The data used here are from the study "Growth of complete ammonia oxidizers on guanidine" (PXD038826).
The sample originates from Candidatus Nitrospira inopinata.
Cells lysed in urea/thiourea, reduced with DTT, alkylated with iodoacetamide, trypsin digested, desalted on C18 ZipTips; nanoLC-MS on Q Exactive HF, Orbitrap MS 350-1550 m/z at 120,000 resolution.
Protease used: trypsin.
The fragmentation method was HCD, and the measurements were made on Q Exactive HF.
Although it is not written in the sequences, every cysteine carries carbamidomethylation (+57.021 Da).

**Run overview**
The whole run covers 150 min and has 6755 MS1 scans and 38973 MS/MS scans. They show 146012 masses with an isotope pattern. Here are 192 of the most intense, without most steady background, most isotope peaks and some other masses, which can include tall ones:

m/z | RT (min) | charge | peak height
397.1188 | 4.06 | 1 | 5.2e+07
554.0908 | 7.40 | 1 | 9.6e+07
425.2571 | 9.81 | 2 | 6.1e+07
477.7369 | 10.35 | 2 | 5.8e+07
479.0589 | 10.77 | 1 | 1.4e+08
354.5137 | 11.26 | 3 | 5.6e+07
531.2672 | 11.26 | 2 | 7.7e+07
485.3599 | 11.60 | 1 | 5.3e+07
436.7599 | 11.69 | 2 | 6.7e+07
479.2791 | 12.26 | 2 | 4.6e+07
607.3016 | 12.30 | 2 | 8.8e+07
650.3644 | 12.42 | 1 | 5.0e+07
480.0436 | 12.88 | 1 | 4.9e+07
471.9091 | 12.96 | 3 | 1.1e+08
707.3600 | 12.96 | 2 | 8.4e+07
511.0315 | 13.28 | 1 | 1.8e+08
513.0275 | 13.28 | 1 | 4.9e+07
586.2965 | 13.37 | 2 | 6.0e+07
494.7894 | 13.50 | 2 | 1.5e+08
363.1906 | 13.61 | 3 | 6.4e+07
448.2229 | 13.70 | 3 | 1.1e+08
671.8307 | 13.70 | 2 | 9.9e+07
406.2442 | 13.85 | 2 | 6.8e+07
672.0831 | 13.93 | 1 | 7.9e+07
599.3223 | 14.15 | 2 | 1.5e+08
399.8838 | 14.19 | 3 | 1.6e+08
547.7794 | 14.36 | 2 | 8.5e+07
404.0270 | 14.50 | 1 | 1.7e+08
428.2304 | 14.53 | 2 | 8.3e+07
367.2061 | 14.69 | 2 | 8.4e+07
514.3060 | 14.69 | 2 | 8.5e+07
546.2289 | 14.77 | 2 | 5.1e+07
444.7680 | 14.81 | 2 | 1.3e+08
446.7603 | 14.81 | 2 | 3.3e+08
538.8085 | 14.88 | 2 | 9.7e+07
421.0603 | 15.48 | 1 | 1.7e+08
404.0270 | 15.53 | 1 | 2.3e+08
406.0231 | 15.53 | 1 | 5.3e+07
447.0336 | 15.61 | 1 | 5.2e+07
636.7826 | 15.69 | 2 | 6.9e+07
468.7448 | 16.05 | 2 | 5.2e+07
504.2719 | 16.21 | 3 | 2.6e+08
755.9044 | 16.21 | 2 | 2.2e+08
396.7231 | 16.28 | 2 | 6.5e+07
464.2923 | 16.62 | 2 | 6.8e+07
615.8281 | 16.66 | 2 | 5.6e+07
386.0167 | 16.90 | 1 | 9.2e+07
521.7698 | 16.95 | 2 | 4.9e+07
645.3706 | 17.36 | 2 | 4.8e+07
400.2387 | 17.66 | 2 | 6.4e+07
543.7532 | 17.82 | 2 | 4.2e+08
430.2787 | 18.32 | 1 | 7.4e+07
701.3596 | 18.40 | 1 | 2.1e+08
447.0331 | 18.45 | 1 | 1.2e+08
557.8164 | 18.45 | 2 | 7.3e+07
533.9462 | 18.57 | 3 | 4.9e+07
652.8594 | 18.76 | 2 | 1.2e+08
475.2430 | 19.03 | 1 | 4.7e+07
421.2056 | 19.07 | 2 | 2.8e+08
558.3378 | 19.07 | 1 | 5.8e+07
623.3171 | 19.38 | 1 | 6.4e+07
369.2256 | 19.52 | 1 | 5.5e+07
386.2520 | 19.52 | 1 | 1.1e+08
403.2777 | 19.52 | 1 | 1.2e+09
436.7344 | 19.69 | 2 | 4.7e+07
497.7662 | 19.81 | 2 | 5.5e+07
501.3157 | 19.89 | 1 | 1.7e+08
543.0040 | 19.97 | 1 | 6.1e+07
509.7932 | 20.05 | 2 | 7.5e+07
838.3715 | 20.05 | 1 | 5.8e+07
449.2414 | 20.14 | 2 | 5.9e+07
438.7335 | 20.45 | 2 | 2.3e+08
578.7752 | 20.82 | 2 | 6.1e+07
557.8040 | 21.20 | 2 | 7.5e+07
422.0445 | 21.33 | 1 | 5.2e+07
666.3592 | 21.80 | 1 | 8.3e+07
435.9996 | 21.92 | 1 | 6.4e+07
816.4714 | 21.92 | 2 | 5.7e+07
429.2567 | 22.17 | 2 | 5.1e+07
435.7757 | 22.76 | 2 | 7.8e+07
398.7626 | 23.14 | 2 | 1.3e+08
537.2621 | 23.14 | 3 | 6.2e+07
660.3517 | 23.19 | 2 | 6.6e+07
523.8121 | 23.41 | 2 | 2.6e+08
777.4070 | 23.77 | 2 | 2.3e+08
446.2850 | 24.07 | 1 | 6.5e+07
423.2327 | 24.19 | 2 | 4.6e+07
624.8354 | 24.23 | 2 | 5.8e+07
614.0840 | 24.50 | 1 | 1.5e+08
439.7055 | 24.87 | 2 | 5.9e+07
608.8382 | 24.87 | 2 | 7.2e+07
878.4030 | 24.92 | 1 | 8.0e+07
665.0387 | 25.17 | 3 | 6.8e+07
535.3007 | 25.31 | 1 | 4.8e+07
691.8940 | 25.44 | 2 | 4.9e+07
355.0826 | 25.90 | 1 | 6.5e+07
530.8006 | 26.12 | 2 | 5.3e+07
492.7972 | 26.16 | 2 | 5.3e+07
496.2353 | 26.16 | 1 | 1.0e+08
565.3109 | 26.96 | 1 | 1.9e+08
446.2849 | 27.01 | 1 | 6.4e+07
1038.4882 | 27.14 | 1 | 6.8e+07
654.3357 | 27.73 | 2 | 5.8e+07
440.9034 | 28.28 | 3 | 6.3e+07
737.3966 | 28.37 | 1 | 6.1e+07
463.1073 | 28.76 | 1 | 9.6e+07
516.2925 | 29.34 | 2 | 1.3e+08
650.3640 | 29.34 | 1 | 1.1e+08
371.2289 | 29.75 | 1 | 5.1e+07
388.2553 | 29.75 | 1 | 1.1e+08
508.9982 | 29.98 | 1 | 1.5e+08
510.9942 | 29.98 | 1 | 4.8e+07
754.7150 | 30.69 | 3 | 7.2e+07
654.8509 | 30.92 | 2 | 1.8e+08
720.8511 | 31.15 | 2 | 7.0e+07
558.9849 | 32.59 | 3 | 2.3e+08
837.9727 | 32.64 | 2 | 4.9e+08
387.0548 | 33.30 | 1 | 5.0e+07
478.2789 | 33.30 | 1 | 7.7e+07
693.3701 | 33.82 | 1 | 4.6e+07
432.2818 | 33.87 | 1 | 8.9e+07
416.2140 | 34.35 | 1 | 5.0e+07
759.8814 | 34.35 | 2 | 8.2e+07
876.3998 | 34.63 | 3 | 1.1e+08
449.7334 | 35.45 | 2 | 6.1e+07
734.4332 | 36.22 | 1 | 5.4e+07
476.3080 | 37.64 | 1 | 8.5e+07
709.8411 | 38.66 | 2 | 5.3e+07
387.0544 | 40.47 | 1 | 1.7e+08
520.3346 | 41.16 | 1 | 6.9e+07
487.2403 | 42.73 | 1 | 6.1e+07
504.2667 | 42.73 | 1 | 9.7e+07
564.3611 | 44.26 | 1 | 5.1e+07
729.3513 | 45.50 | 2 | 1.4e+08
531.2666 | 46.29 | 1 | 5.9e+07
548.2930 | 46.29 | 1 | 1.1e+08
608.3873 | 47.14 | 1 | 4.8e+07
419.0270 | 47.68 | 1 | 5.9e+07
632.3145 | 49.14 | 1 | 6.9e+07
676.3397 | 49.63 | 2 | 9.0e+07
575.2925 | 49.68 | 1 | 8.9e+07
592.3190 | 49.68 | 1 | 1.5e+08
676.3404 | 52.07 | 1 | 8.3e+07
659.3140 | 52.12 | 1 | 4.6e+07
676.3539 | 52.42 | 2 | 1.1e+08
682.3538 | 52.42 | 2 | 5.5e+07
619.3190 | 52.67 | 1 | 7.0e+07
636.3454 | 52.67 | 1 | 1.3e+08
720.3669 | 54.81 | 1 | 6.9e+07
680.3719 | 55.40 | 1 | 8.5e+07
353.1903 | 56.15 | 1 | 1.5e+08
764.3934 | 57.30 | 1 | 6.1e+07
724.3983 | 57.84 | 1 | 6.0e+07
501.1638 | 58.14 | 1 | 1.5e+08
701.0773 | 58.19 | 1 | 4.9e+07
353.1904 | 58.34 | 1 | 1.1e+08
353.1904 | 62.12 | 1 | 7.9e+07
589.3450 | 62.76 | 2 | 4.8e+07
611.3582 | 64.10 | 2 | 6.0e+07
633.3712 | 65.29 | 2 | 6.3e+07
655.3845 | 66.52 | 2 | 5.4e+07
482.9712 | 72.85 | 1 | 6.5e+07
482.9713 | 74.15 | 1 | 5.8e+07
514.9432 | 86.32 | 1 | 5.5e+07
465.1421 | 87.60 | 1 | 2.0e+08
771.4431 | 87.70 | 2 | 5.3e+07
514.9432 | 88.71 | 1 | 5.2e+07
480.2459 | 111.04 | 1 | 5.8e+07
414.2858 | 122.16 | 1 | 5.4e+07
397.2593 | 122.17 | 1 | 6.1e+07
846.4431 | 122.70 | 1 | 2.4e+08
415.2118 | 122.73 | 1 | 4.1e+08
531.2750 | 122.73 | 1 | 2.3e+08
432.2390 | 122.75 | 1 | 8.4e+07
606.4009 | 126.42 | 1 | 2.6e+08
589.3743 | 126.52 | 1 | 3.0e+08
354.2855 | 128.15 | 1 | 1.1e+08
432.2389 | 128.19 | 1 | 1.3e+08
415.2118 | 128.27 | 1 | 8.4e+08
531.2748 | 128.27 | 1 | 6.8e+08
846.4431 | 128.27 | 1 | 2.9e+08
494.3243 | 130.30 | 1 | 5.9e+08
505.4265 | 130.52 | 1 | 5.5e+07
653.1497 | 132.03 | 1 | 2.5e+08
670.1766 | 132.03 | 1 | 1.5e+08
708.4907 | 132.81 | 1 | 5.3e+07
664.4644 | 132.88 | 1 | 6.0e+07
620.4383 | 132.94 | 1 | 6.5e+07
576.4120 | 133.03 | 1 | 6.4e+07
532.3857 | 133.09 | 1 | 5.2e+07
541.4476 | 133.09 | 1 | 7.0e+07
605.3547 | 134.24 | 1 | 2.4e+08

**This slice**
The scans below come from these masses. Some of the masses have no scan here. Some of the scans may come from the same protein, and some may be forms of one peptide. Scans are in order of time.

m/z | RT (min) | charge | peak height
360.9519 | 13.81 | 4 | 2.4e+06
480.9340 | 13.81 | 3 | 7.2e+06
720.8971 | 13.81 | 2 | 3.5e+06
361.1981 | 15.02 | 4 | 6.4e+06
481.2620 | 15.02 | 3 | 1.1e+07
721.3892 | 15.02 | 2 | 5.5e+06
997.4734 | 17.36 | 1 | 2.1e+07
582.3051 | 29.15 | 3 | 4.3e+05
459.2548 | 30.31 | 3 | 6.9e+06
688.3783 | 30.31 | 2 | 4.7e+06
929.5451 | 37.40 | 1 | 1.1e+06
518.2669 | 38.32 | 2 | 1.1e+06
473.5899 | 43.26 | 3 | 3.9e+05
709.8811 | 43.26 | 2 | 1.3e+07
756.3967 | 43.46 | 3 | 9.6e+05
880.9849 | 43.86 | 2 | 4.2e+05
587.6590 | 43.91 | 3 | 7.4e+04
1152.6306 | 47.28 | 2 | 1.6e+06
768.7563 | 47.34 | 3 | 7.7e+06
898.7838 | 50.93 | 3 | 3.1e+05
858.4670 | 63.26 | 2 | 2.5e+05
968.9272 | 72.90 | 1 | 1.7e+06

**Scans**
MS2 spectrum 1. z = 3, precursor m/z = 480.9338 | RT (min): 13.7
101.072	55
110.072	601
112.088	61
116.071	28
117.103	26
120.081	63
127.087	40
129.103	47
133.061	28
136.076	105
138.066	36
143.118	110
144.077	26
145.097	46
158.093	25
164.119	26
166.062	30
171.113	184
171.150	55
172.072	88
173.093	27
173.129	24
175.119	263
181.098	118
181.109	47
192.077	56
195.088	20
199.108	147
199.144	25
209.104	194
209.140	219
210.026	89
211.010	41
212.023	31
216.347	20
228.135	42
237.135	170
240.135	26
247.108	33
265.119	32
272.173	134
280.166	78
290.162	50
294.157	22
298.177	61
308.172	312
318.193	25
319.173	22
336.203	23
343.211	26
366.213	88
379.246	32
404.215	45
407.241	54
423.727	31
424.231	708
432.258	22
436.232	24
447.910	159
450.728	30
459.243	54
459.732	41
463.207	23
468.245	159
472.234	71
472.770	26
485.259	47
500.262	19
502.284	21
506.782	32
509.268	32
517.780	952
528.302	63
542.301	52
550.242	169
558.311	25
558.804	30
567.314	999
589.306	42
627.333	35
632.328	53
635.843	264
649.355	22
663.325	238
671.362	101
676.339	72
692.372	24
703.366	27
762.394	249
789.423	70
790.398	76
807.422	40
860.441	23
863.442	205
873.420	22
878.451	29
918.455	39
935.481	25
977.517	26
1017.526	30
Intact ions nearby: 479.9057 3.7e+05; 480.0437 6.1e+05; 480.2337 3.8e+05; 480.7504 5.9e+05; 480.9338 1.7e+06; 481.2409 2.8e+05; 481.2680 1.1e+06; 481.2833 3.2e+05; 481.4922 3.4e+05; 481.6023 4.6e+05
Sequence: VAHVVQSAFNGRR (confidence 99%)
Protein: fructose-bisphosphate aldolase (fbaB, A0A0S4KUF4, Candidatus Nitrospira)
Peak annotations: 175.119 = y1, 502.284 = y4, 649.355 = y5, 807.422 = y7, 404.215 = y7²⁺, 935.481 = y8, 468.245 = y8²⁺, 517.780 = y9²⁺, 567.314 = y10²⁺, 635.843 = y11²⁺, 424.231 = y11³⁺, 671.362 = y12²⁺, 447.910 = y12³⁺, 171.113 = b2, 308.172 = b3, 407.241 = b4, 158.093 = y1-NH3, 485.259 = y4-NH3, 632.328 = y5-NH3, 703.366 = y6-NH3, 790.398 = y7-NH3, 918.455 = y8-NH3, 459.243 = y8-H2O²⁺, 459.732 = y8-NH3²⁺, 1017.526 = y9-NH3, 509.268 = y9-NH3²⁺, 558.311 = y10-H2O²⁺, 558.804 = y10-NH3²⁺, 627.333 = y11-NH3²⁺, 290.162 = b3-H2O, 143.118 = a2, 379.246 = a4, 144.077 = internal NG-CO, 171.150 = internal VV-CO, 172.072 = internal NG, 181.109 = internal AH-CO, 199.144 = internal VV, 209.104 = internal AH, 209.140 = internal HV-CO, 228.135 = internal VQ, 237.135 = internal HV, 336.203 = internal HVV, 101.072 = imm. Q, 110.072 = imm. H, 112.088 = imm. R-NH3, 120.081 = imm. F

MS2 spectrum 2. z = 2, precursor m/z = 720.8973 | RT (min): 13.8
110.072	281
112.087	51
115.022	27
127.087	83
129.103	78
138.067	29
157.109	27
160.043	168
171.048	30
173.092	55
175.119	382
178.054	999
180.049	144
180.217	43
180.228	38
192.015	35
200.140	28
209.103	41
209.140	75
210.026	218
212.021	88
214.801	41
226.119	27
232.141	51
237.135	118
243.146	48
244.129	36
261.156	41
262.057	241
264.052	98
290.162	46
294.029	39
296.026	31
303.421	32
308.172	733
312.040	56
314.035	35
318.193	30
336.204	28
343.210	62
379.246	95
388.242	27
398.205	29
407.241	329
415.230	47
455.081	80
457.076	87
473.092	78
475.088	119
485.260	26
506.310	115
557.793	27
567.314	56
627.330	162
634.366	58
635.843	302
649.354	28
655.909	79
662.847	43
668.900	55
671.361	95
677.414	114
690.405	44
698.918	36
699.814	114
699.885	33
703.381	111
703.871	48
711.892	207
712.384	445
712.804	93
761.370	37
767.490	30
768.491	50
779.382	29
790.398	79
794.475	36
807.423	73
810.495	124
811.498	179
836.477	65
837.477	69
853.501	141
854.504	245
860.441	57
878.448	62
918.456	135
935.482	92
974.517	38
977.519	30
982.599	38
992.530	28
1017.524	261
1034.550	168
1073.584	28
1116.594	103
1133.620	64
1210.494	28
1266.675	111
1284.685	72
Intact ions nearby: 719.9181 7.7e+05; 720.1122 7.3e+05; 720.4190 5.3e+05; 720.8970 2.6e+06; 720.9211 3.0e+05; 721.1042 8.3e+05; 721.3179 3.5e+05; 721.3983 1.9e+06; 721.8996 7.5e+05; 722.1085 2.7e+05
Same neutral mass as scan 1, in a different charge state and at about the same time. The peaks in common include that scan's b4, y1, y5, y7, y8, y10²⁺, y11²⁺ and y12²⁺.
Sequence: VAHVVQSAFNGRR (confidence 99%)
Protein: fructose-bisphosphate aldolase (fbaB, A0A0S4KUF4, Candidatus Nitrospira)
Peak annotations: 175.119 = y1, 388.242 = y3, 649.354 = y5, 807.423 = y7, 935.482 = y8, 1034.550 = y9, 1133.620 = y10, 567.314 = y10²⁺, 635.843 = y11²⁺, 671.361 = y12²⁺, 308.172 = b3, 407.241 = b4, 506.310 = b5, 634.366 = b6, 1266.675 = b12, 157.109 = y1-H2O, 485.260 = y4-NH3, 790.398 = y7-NH3, 918.456 = y8-NH3, 1017.524 = y9-NH3, 1116.594 = y10-NH3, 627.330 = y11-NH3²⁺, 662.847 = y12-NH3²⁺, 290.162 = b3-H2O, 379.246 = a4, 711.892 = parent-H2O²⁺, 712.384 = parent-NH3²⁺, 209.103 = internal AH, 209.140 = internal HV-CO, 237.135 = internal HV, 336.204 = internal HVV, 110.072 = imm. H, 112.087 = imm. R-NH3

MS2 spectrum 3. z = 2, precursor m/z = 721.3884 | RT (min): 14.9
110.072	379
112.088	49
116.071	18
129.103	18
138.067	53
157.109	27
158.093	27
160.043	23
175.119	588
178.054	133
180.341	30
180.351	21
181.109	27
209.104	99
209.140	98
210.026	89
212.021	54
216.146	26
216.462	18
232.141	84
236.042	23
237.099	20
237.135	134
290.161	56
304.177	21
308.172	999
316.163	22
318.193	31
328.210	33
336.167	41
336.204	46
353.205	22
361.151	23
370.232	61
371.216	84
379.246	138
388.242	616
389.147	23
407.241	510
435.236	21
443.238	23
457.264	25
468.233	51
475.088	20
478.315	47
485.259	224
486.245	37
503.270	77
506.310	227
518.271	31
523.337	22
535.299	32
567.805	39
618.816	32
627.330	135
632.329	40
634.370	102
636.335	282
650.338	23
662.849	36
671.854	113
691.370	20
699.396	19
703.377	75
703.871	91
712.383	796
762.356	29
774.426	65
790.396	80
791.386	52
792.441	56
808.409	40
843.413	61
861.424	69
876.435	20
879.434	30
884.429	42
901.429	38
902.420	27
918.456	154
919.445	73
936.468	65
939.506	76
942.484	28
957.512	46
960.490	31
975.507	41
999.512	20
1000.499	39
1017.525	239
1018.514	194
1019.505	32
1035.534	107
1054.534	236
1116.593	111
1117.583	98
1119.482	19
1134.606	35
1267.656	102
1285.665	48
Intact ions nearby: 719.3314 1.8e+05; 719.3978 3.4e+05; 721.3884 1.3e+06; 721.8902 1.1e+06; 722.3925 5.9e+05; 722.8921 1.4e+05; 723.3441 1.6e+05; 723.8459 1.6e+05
Against scan 2, this peptide measures about 0.98 Da heavier. Recurring here: scan 2's b3, b4, b5, b6, y1 and y3. Moved by the same mass: scan 2's b12 to 1267.656, y5 to 650.338, y7 to 808.409, y8 to 936.468, y9 to 1035.534.
Sequence: VAHVVQSAFN(deam)GRR (confidence 99%)
Protein: fructose-bisphosphate aldolase (fbaB, A0A0S4KUF4, Candidatus Nitrospira)
Peak annotations: 175.119 = y1, 388.242 = y3, 503.270 = y4, 650.338 = y5, 808.409 = y7, 936.468 = y8, 1035.534 = y9, 518.271 = y9²⁺, 1134.606 = y10, 567.805 = y10²⁺, 636.335 = y11²⁺, 671.854 = y12²⁺, 308.172 = b3, 407.241 = b4, 506.310 = b5, 634.370 = b6, 792.441 = b8, 939.506 = b9, 1054.534 = b10, 1267.656 = b12, 157.109 = y1-H2O, 158.093 = y1-NH3, 370.232 = y3-H2O, 371.216 = y3-NH3, 485.259 = y4-H2O, 486.245 = y4-NH3, 790.396 = y7-H2O, 791.386 = y7-NH3, 918.456 = y8-H2O, 919.445 = y8-NH3, 1017.525 = y9-H2O, 1018.514 = y9-NH3, 1116.593 = y10-H2O, 1117.583 = y10-NH3, 627.330 = y11-H2O²⁺, 662.849 = y12-H2O²⁺, 290.161 = b3-H2O, 774.426 = b8-H2O, 379.246 = a4, 478.315 = a5, 712.383 = parent-H2O²⁺, 181.109 = internal AH-CO, 209.104 = internal AH, 209.140 = internal HV-CO, 237.135 = internal HV, 336.204 = internal HVV, 110.072 = imm. H, 112.088 = imm. R-NH3

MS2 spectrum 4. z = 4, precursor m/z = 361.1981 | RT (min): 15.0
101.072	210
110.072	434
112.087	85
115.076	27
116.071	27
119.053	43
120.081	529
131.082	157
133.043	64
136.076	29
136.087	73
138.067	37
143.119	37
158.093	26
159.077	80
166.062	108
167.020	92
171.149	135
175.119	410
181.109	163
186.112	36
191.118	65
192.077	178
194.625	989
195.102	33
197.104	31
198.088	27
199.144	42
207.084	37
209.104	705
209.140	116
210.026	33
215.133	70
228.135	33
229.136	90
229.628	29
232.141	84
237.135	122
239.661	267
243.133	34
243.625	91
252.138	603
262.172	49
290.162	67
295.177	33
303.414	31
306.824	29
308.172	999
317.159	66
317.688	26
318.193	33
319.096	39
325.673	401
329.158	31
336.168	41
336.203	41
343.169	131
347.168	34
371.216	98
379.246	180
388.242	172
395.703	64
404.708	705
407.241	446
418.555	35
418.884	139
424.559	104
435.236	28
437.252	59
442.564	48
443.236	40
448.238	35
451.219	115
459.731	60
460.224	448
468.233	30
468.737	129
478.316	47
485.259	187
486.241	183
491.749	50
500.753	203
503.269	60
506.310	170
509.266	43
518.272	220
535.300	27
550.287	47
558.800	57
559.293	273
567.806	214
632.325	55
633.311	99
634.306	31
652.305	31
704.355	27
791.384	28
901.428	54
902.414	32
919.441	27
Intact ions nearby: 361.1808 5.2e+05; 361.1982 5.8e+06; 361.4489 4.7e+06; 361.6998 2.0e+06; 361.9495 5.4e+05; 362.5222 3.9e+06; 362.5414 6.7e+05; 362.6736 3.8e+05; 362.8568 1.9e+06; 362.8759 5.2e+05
The same neutral mass as scan 3, in a different charge state and at about the same time. Recurring here: scan 3's b3, b4, b5, y1, y3, y4, y9²⁺ and y10²⁺.
Sequence: VAHVVQSAFN(deam)GRR (confidence 99%)
Protein: fructose-bisphosphate aldolase (fbaB, A0A0S4KUF4, Candidatus Nitrospira)
Peak annotations: 175.119 = y1, 388.242 = y3, 194.625 = y3²⁺, 503.269 = y4, 252.138 = y4²⁺, 325.673 = y5²⁺, 404.708 = y7²⁺, 468.737 = y8²⁺, 518.272 = y9²⁺, 567.806 = y10²⁺, 424.559 = y11³⁺, 448.238 = y12³⁺, 308.172 = b3, 407.241 = b4, 506.310 = b5, 317.688 = b6²⁺, 158.093 = y1-NH3, 371.216 = y3-NH3, 186.112 = y3-NH3²⁺, 485.259 = y4-H2O, 486.241 = y4-NH3, 243.625 = y4-NH3²⁺, 633.311 = y5-NH3, 317.159 = y5-NH3²⁺, 704.355 = y6-NH3, 791.384 = y7-NH3, 395.703 = y7-H2O²⁺, 919.441 = y8-NH3, 459.731 = y8-H2O²⁺, 460.224 = y8-NH3²⁺, 509.266 = y9-H2O²⁺, 558.800 = y10-H2O²⁺, 559.293 = y10-NH3²⁺, 290.162 = b3-H2O, 143.119 = a2, 379.246 = a4, 478.316 = a5, 131.082 = internal SA-CO, 159.077 = internal SA, 171.149 = internal VV-CO, 181.109 = internal AH-CO, 199.144 = internal VV, 209.104 = internal AH, 209.140 = internal HV-CO, 228.135 = internal VQ, 237.135 = internal HV, 329.158 = internal N(deam)GR, 336.203 = internal HVV, 101.072 = imm. Q, 110.072 = imm. H, 112.087 = imm. R-NH3, 120.081 = imm. F

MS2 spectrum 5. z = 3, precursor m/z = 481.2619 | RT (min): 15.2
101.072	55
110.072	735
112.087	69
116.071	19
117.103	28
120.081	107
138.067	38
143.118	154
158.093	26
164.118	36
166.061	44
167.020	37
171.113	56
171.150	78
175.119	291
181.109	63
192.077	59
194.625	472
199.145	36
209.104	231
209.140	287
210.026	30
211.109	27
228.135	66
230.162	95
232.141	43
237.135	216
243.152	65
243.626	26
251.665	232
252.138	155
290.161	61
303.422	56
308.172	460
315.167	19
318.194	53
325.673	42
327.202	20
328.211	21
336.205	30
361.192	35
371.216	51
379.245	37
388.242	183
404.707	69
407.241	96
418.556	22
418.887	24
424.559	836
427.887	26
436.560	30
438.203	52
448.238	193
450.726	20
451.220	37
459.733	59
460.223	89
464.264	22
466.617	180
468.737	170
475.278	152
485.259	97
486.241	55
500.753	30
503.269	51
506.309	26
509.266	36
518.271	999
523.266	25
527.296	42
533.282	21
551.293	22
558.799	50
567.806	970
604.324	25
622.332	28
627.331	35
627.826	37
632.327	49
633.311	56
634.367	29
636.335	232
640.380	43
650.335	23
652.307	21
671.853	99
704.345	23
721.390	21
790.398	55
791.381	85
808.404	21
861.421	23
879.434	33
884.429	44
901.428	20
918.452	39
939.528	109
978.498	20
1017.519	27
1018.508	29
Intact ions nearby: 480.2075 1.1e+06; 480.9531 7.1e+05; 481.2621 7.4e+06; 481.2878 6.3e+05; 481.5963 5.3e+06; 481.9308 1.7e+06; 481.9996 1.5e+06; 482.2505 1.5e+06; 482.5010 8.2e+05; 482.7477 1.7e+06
The same neutral mass as scan 4, in a different charge state and at about the same time. Recurring here: scan 4's y4²⁺, y5²⁺, y7²⁺, y8²⁺, y9²⁺, y10²⁺, y11³⁺ and y12³⁺.
Sequence: VAHVVQSAFN(deam)GRR (confidence 99%)
Protein: fructose-bisphosphate aldolase (fbaB, A0A0S4KUF4, Candidatus Nitrospira)
Peak annotations: 175.119 = y1, 388.242 = y3, 194.625 = y3²⁺, 503.269 = y4, 252.138 = y4²⁺, 650.335 = y5, 325.673 = y5²⁺, 361.192 = y6²⁺, 808.404 = y7, 404.707 = y7²⁺, 468.737 = y8²⁺, 518.271 = y9²⁺, 567.806 = y10²⁺, 636.335 = y11²⁺, 424.559 = y11³⁺, 671.853 = y12²⁺, 448.238 = y12³⁺, 171.113 = b2, 308.172 = b3, 407.241 = b4, 506.309 = b5, 634.367 = b6, 158.093 = y1-NH3, 371.216 = y3-NH3, 485.259 = y4-H2O, 486.241 = y4-NH3, 243.626 = y4-NH3²⁺, 633.311 = y5-NH3, 704.345 = y6-NH3, 790.398 = y7-H2O, 791.381 = y7-NH3, 918.452 = y8-H2O, 459.733 = y8-H2O²⁺, 460.223 = y8-NH3²⁺, 1017.519 = y9-H2O, 1018.508 = y9-NH3, 509.266 = y9-H2O²⁺, 558.799 = y10-H2O²⁺, 627.331 = y11-H2O²⁺, 627.826 = y11-NH3²⁺, 290.161 = b3-H2O, 143.118 = a2, 379.245 = a4, 721.390 = parent²⁺, 171.150 = internal VV-CO, 181.109 = internal AH-CO, 199.145 = internal VV, 209.104 = internal AH, 209.140 = internal HV-CO, 228.135 = internal VQ, 237.135 = internal HV, 315.167 = internal VQS, 327.202 = internal VVQ, 336.205 = internal HVV, 464.264 = internal HVVQ, 101.072 = imm. Q, 110.072 = imm. H, 112.087 = imm. R-NH3, 120.081 = imm. F

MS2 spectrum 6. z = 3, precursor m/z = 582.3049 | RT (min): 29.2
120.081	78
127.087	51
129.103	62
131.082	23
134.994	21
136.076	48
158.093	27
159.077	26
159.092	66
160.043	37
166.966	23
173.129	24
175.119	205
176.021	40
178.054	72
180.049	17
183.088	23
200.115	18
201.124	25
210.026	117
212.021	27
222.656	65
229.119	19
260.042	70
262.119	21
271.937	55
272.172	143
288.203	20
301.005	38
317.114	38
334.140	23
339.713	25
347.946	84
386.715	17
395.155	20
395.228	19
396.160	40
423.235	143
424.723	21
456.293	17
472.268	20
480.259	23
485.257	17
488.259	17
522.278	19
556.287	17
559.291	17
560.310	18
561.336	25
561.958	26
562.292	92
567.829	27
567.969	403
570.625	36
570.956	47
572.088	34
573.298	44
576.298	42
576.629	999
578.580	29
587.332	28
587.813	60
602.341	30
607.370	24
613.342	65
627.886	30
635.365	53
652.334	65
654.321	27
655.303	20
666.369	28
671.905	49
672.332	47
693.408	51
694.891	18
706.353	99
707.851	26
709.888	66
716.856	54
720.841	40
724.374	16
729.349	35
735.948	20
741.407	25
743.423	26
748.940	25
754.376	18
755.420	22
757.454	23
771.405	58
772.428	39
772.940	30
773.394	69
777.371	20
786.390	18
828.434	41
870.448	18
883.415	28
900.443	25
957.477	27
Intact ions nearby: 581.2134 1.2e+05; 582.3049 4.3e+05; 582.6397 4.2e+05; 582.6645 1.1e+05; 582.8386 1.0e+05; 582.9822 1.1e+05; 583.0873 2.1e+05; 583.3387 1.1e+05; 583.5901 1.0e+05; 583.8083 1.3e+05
Sequence: none found

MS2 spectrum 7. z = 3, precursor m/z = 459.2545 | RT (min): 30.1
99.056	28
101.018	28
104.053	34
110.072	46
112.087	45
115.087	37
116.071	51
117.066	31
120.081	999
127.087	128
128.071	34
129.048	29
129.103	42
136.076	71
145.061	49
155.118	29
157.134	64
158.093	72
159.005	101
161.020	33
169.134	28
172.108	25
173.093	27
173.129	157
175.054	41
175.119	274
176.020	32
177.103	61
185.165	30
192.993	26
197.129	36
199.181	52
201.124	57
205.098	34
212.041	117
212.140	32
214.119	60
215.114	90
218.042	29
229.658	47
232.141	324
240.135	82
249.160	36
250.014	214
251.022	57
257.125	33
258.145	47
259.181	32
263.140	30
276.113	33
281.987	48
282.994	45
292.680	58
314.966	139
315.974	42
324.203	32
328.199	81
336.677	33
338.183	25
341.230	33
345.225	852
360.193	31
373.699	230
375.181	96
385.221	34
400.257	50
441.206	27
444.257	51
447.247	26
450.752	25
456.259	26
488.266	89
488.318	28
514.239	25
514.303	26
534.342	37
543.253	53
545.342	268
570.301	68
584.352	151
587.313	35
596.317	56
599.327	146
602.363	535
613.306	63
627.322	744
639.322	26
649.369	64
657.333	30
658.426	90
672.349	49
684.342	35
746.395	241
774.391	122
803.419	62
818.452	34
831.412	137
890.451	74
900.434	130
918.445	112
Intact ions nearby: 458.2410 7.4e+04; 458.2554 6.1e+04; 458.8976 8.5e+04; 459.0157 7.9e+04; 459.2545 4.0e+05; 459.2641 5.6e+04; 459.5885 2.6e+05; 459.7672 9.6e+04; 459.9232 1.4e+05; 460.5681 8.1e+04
Sequence: AIRDGGGFGSIIGR (confidence 99%)
Protein: fructose-bisphosphate aldolase (fbaB, A0A0S4KUF4, Candidatus Nitrospira)
Peak annotations: 175.119 = y1, 232.141 = y2, 345.225 = y3, 229.658 = y4²⁺, 545.342 = y5, 602.363 = y6, 596.317 = y12²⁺, 341.230 = b3, 456.259 = b4, 570.301 = b6, 627.322 = b7, 774.391 = b8, 831.412 = b9, 918.445 = b10, 158.093 = y1-NH3, 215.114 = y2-NH3, 328.199 = y3-NH3, 584.352 = y6-H2O, 292.680 = y6-H2O²⁺, 587.313 = y12-H2O²⁺, 324.203 = b3-NH3, 900.434 = b10-H2O, 157.134 = a2, 599.327 = a7, 746.395 = a8, 803.419 = a9, 890.451 = a10, 117.066 = internal GS-CO, 145.061 = internal GS, 173.129 = internal SI-CO, 177.103 = internal GF-CO, 201.124 = internal SI, 205.098 = internal GF, 240.135 = internal GSI-H2O, 258.145 = internal GSI, 385.221 = internal IRD, 112.087 = imm. R-NH3, 120.081 = imm. F

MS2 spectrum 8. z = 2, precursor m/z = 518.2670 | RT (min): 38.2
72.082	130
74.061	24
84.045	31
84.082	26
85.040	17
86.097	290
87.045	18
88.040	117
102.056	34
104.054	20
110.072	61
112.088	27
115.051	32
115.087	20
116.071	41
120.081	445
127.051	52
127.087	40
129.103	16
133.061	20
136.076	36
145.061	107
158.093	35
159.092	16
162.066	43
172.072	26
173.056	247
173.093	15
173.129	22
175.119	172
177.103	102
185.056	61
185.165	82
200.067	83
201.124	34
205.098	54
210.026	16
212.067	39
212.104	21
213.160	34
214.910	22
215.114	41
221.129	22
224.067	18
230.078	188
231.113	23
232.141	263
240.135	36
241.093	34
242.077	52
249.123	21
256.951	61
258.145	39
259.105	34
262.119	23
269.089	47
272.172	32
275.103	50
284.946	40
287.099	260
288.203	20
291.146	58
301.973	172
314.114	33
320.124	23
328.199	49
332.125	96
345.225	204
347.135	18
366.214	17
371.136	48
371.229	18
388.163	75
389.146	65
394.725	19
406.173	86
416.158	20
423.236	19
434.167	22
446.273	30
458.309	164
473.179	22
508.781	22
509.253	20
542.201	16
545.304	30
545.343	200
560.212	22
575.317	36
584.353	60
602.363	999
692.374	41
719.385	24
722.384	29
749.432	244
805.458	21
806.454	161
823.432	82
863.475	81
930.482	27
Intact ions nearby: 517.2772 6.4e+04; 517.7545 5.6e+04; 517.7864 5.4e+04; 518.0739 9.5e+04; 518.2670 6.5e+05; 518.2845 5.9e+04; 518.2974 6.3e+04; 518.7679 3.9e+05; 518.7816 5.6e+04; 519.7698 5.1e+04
Compared with scan 7, the neutral mass is about 340.22 Da lighter. Shared peaks include that scan's y1, y2, y3, y5 and y6. Moved by the same mass: scan 7's b6 to 230.078 (b3 here), b7 to 287.099 (b4 here), b8 to 434.167 (b5 here).
Sequence: DGGGFGSIIGR (confidence 99%)
Protein: fructose-bisphosphate aldolase (fbaB, A0A0S4KUF4, Candidatus Nitrospira)
Peak annotations: 175.119 = y1, 232.141 = y2, 345.225 = y3, 458.309 = y4, 545.343 = y5, 602.363 = y6, 749.432 = y7, 806.454 = y8, 863.475 = y9, 173.056 = b2, 230.078 = b3, 287.099 = b4, 434.167 = b5, 158.093 = y1-NH3, 215.114 = y2-NH3, 328.199 = y3-NH3, 584.353 = y6-H2O, 366.214 = y7-H2O²⁺, 394.725 = y8-H2O²⁺, 423.236 = y9-H2O²⁺, 212.067 = b3-H2O, 269.089 = b4-H2O, 416.158 = b5-H2O, 473.179 = b6-H2O, 560.212 = b7-H2O, 88.040 = a1, 145.061 = a2, 259.105 = a4, 406.173 = a5, 115.051 = internal GG, 172.072 = internal GGG, 173.129 = internal SI-CO, 177.103 = internal GF-CO, 201.124 = internal SI, 205.098 = internal GF, 240.135 = internal GSI-H2O, 258.145 = internal GSI, 262.119 = internal GGF, 371.229 = internal GSII, 86.097 = imm. L/I, 112.088 = imm. R-NH3, 120.081 = imm. F

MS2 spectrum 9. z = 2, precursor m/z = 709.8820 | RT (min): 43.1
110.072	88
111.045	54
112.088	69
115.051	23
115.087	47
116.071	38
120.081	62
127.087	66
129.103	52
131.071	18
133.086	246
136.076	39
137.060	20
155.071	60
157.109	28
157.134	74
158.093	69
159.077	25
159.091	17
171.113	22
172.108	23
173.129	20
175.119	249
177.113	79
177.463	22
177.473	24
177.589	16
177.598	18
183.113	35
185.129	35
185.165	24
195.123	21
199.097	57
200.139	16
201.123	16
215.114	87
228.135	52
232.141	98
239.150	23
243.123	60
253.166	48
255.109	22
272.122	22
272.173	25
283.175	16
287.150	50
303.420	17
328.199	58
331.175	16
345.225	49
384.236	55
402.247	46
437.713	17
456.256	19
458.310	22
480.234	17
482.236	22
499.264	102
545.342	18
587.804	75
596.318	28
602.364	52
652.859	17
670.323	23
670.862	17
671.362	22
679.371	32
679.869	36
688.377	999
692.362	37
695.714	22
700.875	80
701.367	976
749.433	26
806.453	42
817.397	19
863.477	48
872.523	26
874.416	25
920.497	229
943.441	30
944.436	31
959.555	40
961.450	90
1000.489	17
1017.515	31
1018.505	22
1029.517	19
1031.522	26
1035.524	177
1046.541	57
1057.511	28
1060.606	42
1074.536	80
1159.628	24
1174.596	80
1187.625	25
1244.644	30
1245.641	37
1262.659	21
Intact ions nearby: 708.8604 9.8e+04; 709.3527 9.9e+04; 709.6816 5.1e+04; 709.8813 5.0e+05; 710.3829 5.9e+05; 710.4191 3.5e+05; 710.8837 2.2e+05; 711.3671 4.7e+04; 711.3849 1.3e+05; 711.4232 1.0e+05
Against scan 7, this peptide measures about 43.01 Da heavier. Shared peaks include that scan's y1, y2, y3, y5, y6 and y12²⁺. Moved by the same mass: that scan's b3 to 384.236, b4 to 499.264, b7 to 670.323, b8 to 817.397, b9 to 874.416.
Sequence: (carb)-AIRDGGGFGSIIGR (confidence 85%)
Protein: fructose-bisphosphate aldolase (fbaB, A0A0S4KUF4, Candidatus Nitrospira)
Peak annotations: 175.119 = y1, 232.141 = y2, 345.225 = y3, 458.310 = y4, 545.342 = y5, 602.364 = y6, 749.433 = y7, 806.453 = y8, 863.477 = y9, 920.497 = y10, 1035.524 = y11, 596.318 = y12²⁺, 652.859 = y13²⁺, 115.051 = b1, 228.135 = b2, 384.236 = b3, 499.264 = b4, 670.323 = b7, 817.397 = b8, 874.416 = b9, 437.713 = b9²⁺, 961.450 = b10, 1074.536 = b11, 1187.625 = b12, 1244.644 = b13, 157.109 = y1-H2O, 158.093 = y1-NH3, 215.114 = y2-NH3, 328.199 = y3-NH3, 1017.515 = y11-H2O, 1018.505 = y11-NH3, 1174.596 = y12-NH3, 587.804 = y12-NH3²⁺, 482.236 = b4-NH3, 943.441 = b10-H2O, 1057.511 = b11-NH3, 200.139 = a2, 1046.541 = a11, 1159.628 = a12, 700.875 = parent-H2O²⁺, 701.367 = parent-NH3²⁺, 171.113 = internal IG, 173.129 = internal SI-CO, 183.113 = internal SI-H2O, 201.123 = internal SI, 112.088 = imm. R-NH3, 120.081 = imm. F, 944.436 = b10-H2O 13C, 1245.641 = b13 13C

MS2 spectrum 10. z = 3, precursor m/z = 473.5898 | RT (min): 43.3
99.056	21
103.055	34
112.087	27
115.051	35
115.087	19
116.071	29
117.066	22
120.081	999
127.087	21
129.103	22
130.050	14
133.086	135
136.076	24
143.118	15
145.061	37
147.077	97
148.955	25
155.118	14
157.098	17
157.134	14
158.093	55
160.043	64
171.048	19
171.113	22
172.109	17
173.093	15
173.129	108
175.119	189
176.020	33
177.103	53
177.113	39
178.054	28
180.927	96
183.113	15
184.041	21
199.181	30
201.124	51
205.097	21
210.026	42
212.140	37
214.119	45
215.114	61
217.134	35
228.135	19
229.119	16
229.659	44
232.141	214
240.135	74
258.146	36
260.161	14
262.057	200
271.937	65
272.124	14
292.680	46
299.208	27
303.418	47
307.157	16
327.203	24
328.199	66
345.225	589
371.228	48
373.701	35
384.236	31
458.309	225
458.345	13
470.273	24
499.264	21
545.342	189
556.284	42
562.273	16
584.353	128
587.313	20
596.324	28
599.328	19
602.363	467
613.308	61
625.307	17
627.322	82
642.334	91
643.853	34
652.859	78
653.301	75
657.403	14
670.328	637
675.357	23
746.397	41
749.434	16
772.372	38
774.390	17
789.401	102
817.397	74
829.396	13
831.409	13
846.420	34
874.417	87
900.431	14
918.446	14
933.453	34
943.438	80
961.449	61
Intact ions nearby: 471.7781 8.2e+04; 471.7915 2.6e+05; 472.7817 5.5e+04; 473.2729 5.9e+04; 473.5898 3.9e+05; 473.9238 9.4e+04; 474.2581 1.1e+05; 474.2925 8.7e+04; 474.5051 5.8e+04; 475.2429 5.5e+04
Same neutral mass as scan 9, at another charge and at about the same time. Recurring here: scan 9's y1, y2, y3, y4, y5, y6, y7 and y13²⁺.
Sequence: (carb)-AIRDGGGFGSIIGR (confidence 90%)
Protein: fructose-bisphosphate aldolase (fbaB, A0A0S4KUF4, Candidatus Nitrospira)
Peak annotations: 175.119 = y1, 232.141 = y2, 345.225 = y3, 458.309 = y4, 229.659 = y4²⁺, 545.342 = y5, 602.363 = y6, 749.434 = y7, 652.859 = y13²⁺, 115.051 = b1, 228.135 = b2, 384.236 = b3, 499.264 = b4, 556.284 = b5, 613.308 = b6, 307.157 = b6²⁺, 670.328 = b7, 817.397 = b8, 874.417 = b9, 961.449 = b10, 158.093 = y1-NH3, 215.114 = y2-NH3, 328.199 = y3-NH3, 584.353 = y6-H2O, 292.680 = y6-H2O²⁺, 587.313 = y12-H2O²⁺, 643.853 = y13-H2O²⁺, 653.301 = b7-NH3, 943.438 = b10-H2O, 642.334 = a7, 789.401 = a8, 846.420 = a9, 933.453 = a10, 117.066 = internal GS-CO, 143.118 = internal IG-CO, 145.061 = internal GS, 171.113 = internal IG, 173.129 = internal SI-CO, 177.103 = internal GF-CO, 183.113 = internal SI-H2O, 201.124 = internal SI, 205.097 = internal GF, 240.135 = internal GSI-H2O, 258.146 = internal GSI, 371.228 = internal GSII, 112.087 = imm. R-NH3, 120.081 = imm. F

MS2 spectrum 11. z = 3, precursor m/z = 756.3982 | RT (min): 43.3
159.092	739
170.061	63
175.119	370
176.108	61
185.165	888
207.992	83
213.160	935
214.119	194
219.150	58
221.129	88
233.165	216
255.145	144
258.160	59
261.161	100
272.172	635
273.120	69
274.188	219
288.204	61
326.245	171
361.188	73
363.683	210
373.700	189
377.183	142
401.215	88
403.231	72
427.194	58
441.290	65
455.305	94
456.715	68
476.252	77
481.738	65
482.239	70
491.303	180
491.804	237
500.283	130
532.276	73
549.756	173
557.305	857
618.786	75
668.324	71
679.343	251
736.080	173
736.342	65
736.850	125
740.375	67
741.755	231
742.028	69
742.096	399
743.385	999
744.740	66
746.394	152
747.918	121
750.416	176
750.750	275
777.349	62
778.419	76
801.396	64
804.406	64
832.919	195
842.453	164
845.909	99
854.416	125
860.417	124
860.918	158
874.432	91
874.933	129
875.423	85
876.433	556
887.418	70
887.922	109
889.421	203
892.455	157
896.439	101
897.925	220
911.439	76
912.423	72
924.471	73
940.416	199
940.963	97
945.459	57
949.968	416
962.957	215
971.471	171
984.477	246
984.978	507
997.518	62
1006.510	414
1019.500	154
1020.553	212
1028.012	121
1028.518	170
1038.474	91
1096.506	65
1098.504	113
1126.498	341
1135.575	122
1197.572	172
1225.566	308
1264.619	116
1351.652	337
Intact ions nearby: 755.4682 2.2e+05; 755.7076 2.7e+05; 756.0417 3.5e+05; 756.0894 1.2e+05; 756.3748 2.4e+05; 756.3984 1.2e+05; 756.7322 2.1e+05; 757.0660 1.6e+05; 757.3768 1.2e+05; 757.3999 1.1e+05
Sequence: none found

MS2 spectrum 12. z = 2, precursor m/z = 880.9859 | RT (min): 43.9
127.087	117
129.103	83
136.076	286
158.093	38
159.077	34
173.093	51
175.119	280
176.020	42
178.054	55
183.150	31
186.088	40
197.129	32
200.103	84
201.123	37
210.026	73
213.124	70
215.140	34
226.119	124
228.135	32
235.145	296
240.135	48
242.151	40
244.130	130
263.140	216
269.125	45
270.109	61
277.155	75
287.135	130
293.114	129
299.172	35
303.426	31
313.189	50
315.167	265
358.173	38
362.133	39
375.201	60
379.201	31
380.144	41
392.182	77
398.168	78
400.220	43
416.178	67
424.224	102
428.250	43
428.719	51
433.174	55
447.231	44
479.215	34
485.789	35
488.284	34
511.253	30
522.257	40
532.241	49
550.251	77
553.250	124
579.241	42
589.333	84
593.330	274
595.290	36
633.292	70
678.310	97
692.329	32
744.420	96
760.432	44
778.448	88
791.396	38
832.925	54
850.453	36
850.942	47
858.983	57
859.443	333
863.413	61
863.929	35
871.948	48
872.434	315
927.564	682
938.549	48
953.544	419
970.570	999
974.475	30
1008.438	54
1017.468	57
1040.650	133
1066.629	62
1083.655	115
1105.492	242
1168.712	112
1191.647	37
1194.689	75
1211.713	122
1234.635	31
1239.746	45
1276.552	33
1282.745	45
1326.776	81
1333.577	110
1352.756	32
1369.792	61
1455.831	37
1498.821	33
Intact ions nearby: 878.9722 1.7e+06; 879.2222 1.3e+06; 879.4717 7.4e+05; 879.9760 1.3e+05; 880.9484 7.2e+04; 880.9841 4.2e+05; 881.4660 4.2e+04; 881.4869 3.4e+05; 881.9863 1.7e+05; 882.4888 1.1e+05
Sequence: VYESAQIPIK(carb)TLAER (confidence 90%)
Protein: fructose-bisphosphate aldolase (fbaB, A0A0S4KUF4, Candidatus Nitrospira)
Peak annotations: 175.119 = y1, 375.201 = y3, 488.284 = y4, 589.333 = y5, 760.432 = y6, 970.570 = y8, 485.789 = y8²⁺, 1083.655 = y9, 1211.713 = y10, 1282.745 = y11, 1369.792 = y12, 1498.821 = y13, 263.140 = b2, 392.182 = b3, 479.215 = b4, 550.251 = b5, 678.310 = b6, 791.396 = b7, 158.093 = y1-NH3, 287.135 = y2-NH3, 358.173 = y3-NH3, 953.544 = y8-NH3, 1066.629 = y9-NH3, 1194.689 = y10-NH3, 1352.756 = y12-NH3, 532.241 = b5-H2O, 235.145 = a2, 522.257 = a5, 313.189 = internal AQI, 362.133 = internal YES-H2O, 380.144 = internal YES, 400.220 = internal SAQI, 416.178 = internal ESAQ, 136.076 = imm. Y

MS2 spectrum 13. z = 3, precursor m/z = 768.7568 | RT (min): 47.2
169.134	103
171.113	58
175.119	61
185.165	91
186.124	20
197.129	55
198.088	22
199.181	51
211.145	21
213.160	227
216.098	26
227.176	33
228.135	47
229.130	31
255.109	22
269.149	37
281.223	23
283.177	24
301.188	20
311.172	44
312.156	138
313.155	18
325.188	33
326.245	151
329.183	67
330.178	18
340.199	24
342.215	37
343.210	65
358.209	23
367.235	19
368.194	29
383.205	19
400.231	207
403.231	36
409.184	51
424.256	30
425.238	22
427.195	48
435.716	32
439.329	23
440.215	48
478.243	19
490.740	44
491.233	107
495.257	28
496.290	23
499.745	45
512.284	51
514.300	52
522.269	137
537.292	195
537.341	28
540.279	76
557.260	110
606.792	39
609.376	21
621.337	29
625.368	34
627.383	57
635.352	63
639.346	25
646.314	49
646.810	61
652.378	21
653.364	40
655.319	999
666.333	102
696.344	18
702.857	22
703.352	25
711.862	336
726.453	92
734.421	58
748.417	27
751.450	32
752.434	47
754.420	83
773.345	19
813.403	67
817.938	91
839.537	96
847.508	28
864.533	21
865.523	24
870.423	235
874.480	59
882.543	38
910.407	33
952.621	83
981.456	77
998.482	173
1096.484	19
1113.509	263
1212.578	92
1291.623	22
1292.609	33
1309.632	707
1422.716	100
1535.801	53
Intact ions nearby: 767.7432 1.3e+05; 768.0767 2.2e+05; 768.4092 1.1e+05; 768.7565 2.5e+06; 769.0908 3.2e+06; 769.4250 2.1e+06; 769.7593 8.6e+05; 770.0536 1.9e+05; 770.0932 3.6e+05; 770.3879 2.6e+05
Sequence: LGGTGK(carb)LVILPVDQGFEHGPAR (confidence 90%)
Protein: fructose-bisphosphate aldolase (fbaB, A0A0S4KUF4, Candidatus Nitrospira)
Peak annotations: 175.119 = y1, 343.210 = y3, 400.231 = y4, 537.292 = y5, 269.149 = y5²⁺, 666.333 = y6, 813.403 = y7, 870.423 = y8, 435.716 = y8²⁺, 998.482 = y9, 499.745 = y9²⁺, 1113.509 = y10, 557.260 = y10²⁺, 1212.578 = y11, 606.792 = y11²⁺, 1309.632 = y12, 655.319 = y12²⁺, 1422.716 = y13, 711.862 = y13²⁺, 1535.801 = y14, 817.938 = y15²⁺, 874.480 = y16²⁺, 171.113 = b2, 228.135 = b3, 329.183 = b4, 882.543 = b9, 229.130 = y2-NH3, 383.205 = y4-NH3, 981.456 = y9-NH3, 490.740 = y9-H2O²⁺, 491.233 = y9-NH3²⁺, 1096.484 = y10-NH3, 1291.623 = y12-H2O, 1292.609 = y12-NH3, 646.314 = y12-H2O²⁺, 646.810 = y12-NH3²⁺, 702.857 = y13-H2O²⁺, 703.352 = y13-NH3²⁺, 311.172 = b4-H2O, 368.194 = b5-H2O, 540.279 = b6-NH3, 652.378 = b7-H2O, 653.364 = b7-NH3, 751.450 = b8-H2O, 752.434 = b8-NH3, 864.533 = b9-H2O, 865.523 = b9-NH3, 301.188 = a4, 169.134 = internal PV-CO, 185.165 = internal LV-CO, 197.129 = internal PV, 198.088 = internal GGT-H2O, 199.181 = internal IL-CO, 211.145 = internal LP, 213.160 = internal LV, 216.098 = internal GGT, 227.176 = internal IL, 312.156 = internal PVD, 326.245 = internal LVI, 330.178 = internal TGK(carb), 342.215 = internal GK(carb)L, 425.238 = internal LPVD, 439.329 = internal LVIL, 440.215 = internal PVDQ

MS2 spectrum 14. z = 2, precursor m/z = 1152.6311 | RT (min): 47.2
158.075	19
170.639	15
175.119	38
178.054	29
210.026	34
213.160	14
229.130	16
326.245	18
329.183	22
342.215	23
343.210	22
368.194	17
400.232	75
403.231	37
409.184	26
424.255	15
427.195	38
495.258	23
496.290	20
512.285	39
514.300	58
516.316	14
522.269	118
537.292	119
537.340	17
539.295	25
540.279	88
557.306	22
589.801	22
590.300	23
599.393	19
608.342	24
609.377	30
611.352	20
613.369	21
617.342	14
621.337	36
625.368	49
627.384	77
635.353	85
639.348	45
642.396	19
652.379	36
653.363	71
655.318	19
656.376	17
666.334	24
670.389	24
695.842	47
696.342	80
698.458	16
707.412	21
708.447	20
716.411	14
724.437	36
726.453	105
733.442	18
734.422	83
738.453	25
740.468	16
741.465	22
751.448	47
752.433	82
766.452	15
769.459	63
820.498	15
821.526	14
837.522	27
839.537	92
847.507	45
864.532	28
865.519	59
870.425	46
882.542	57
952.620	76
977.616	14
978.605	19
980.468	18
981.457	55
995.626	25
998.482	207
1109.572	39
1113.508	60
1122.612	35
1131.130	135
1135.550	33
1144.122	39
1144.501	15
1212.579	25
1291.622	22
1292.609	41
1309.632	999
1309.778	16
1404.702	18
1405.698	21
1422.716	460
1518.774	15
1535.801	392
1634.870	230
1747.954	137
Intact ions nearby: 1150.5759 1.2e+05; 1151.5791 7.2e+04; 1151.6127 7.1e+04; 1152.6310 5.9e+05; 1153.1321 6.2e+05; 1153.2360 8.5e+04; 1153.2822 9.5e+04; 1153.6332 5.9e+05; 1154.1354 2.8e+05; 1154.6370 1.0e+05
Same neutral mass as scan 13, at another charge and at about the same time. Shared peaks include scan 13's y8, y9, y10, y11, y12, y12²⁺, y13 and y14.
Sequence: LGGTGK(carb)LVILPVDQGFEHGPAR (confidence 90%)
Protein: fructose-bisphosphate aldolase (fbaB, A0A0S4KUF4, Candidatus Nitrospira)
Peak annotations: 175.119 = y1, 343.210 = y3, 400.232 = y4, 537.292 = y5, 666.334 = y6, 870.425 = y8, 998.482 = y9, 1113.508 = y10, 1212.579 = y11, 1309.632 = y12, 655.318 = y12²⁺, 1422.716 = y13, 1535.801 = y14, 1634.870 = y15, 1747.954 = y16, 329.183 = b4, 557.306 = b6, 670.389 = b7, 769.459 = b8, 882.542 = b9, 995.626 = b10, 229.130 = y2-NH3, 980.468 = y9-H2O, 981.457 = y9-NH3, 1291.622 = y12-H2O, 1292.609 = y12-NH3, 1404.702 = y13-H2O, 1405.698 = y13-NH3, 1518.774 = y14-NH3, 368.194 = b5-H2O, 539.295 = b6-H2O, 540.279 = b6-NH3, 652.379 = b7-H2O, 653.363 = b7-NH3, 751.448 = b8-H2O, 752.433 = b8-NH3, 864.532 = b9-H2O, 865.519 = b9-NH3, 977.616 = b10-H2O, 978.605 = b10-NH3, 642.396 = a7, 741.465 = a8, 1144.122 = parent-NH3²⁺, 213.160 = internal LV, 326.245 = internal LVI, 342.215 = internal GK(carb)L

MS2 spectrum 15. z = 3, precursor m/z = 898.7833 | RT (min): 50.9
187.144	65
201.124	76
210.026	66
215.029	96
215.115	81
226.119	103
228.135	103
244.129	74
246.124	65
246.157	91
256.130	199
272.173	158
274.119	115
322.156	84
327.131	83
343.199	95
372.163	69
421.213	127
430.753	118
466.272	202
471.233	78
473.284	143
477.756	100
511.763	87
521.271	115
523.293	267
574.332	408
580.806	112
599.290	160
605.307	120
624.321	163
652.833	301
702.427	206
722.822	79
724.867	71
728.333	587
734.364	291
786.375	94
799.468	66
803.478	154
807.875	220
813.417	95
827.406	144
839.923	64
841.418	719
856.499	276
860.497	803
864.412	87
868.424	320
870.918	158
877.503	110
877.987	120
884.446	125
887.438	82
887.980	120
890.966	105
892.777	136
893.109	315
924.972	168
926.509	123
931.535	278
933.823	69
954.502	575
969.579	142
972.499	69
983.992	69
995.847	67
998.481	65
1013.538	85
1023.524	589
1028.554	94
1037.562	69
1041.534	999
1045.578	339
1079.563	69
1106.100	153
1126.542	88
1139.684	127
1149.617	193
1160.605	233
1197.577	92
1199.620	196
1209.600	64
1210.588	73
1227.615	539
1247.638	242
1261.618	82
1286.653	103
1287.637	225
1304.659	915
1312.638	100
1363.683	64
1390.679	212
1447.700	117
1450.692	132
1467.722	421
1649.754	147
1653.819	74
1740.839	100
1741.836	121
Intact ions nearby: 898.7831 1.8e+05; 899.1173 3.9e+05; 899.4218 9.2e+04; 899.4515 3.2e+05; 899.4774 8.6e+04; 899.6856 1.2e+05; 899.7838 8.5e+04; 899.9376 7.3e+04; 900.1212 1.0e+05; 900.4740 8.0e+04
Sequence: (carb)-GDRVQEILSWYGSDNAGTKTNLAR (confidence 85%)
Protein: fructose-bisphosphate aldolase (fbaB, A0A0S4KUF4, Candidatus Nitrospira)
Peak annotations: 246.157 = y2, 473.284 = y4, 574.332 = y5, 702.427 = y6, 803.478 = y7, 860.497 = y8, 430.753 = y8²⁺, 931.535 = y9, 466.272 = y9²⁺, 1045.578 = y10, 523.293 = y10²⁺, 1160.605 = y11, 580.806 = y11²⁺, 1247.638 = y12, 624.321 = y12²⁺, 1304.659 = y13, 652.833 = y13²⁺, 1467.722 = y14, 734.364 = y14²⁺, 827.406 = y15²⁺, 1740.839 = y16, 870.918 = y16²⁺, 372.163 = b3, 471.233 = b4, 599.290 = b5, 728.333 = b6, 841.418 = b7, 421.213 = b7²⁺, 954.502 = b8, 477.756 = b8²⁺, 1041.534 = b9, 521.271 = b9²⁺, 1227.615 = b10, 1390.679 = b11, 1447.700 = b12, 1649.754 = b14, 1028.554 = y10-NH3, 1286.653 = y13-H2O, 1287.637 = y13-NH3, 1450.692 = y14-NH3, 1023.524 = b9-H2O, 1209.600 = b10-H2O, 1210.588 = b10-NH3, 605.307 = b10-H2O²⁺, 926.509 = a8, 1013.538 = a9, 1199.620 = a10, 892.777 = parent-H2O³⁺, 893.109 = parent-NH3³⁺, 201.124 = internal LS, 228.135 = internal VQ, 246.124 = internal SW-CO, 274.119 = internal SW, 1741.836 = y16 13C

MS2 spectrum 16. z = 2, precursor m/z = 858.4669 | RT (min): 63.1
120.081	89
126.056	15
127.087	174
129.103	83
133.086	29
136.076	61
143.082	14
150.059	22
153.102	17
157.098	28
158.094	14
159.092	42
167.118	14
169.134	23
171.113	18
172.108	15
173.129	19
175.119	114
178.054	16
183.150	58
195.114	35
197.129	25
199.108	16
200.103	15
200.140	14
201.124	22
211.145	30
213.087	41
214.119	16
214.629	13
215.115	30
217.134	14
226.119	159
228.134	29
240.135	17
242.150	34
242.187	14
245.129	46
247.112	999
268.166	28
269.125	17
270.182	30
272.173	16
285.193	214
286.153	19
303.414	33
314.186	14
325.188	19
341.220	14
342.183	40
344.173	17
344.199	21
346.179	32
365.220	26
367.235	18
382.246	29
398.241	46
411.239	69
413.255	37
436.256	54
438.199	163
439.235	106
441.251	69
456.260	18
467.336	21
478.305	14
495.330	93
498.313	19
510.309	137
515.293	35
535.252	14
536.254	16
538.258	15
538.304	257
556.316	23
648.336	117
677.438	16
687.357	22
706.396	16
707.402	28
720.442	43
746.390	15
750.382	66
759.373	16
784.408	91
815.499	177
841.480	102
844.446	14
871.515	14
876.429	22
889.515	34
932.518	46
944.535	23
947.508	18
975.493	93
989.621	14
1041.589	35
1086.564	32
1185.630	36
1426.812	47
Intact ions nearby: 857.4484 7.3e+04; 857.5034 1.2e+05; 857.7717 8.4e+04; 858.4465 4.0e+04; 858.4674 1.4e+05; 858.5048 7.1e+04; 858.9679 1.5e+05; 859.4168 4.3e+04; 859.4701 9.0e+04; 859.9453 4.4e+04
Sequence: no reliable match

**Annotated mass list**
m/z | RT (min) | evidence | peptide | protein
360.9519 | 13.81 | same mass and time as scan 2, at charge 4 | VAHVVQSAFNGRR | fbaB
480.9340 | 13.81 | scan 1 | VAHVVQSAFNGRR | fbaB
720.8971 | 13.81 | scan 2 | VAHVVQSAFNGRR | fbaB
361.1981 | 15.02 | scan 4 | VAHVVQSAFN(deam)GRR | fbaB
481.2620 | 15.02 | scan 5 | VAHVVQSAFN(deam)GRR | fbaB
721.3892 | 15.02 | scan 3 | VAHVVQSAFN(deam)GRR | fbaB
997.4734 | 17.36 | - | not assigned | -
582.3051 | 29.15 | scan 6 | not assigned | -
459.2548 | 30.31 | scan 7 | AIRDGGGFGSIIGR | fbaB
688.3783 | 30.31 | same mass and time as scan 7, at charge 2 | AIRDGGGFGSIIGR | fbaB
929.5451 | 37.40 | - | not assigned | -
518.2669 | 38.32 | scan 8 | DGGGFGSIIGR | fbaB
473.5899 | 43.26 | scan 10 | (carb)-AIRDGGGFGSIIGR | fbaB
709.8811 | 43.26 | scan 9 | (carb)-AIRDGGGFGSIIGR | fbaB
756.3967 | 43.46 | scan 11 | not assigned | -
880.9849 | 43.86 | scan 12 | VYESAQIPIK(carb)TLAER | fbaB
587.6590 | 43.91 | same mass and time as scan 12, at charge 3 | VYESAQIPIK(carb)TLAER | fbaB
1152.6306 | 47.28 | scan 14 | LGGTGK(carb)LVILPVDQGFEHGPAR | fbaB
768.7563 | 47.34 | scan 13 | LGGTGK(carb)LVILPVDQGFEHGPAR | fbaB
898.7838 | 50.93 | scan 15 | (carb)-GDRVQEILSWYGSDNAGTKTNLAR | fbaB
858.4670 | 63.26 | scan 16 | not assigned | -
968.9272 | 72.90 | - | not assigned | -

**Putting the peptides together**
- Scans 1, 2, 3, 4, 5, 7, 8, 9, 10, 12, 13, 14 and 15: 6 peptides of fructose-bisphosphate aldolase (fbaB, A0A0S4KUF4, Candidatus Nitrospira). These scans cover residues 2-25, 32-53, 220-247 and 268-281 of its 307 residues.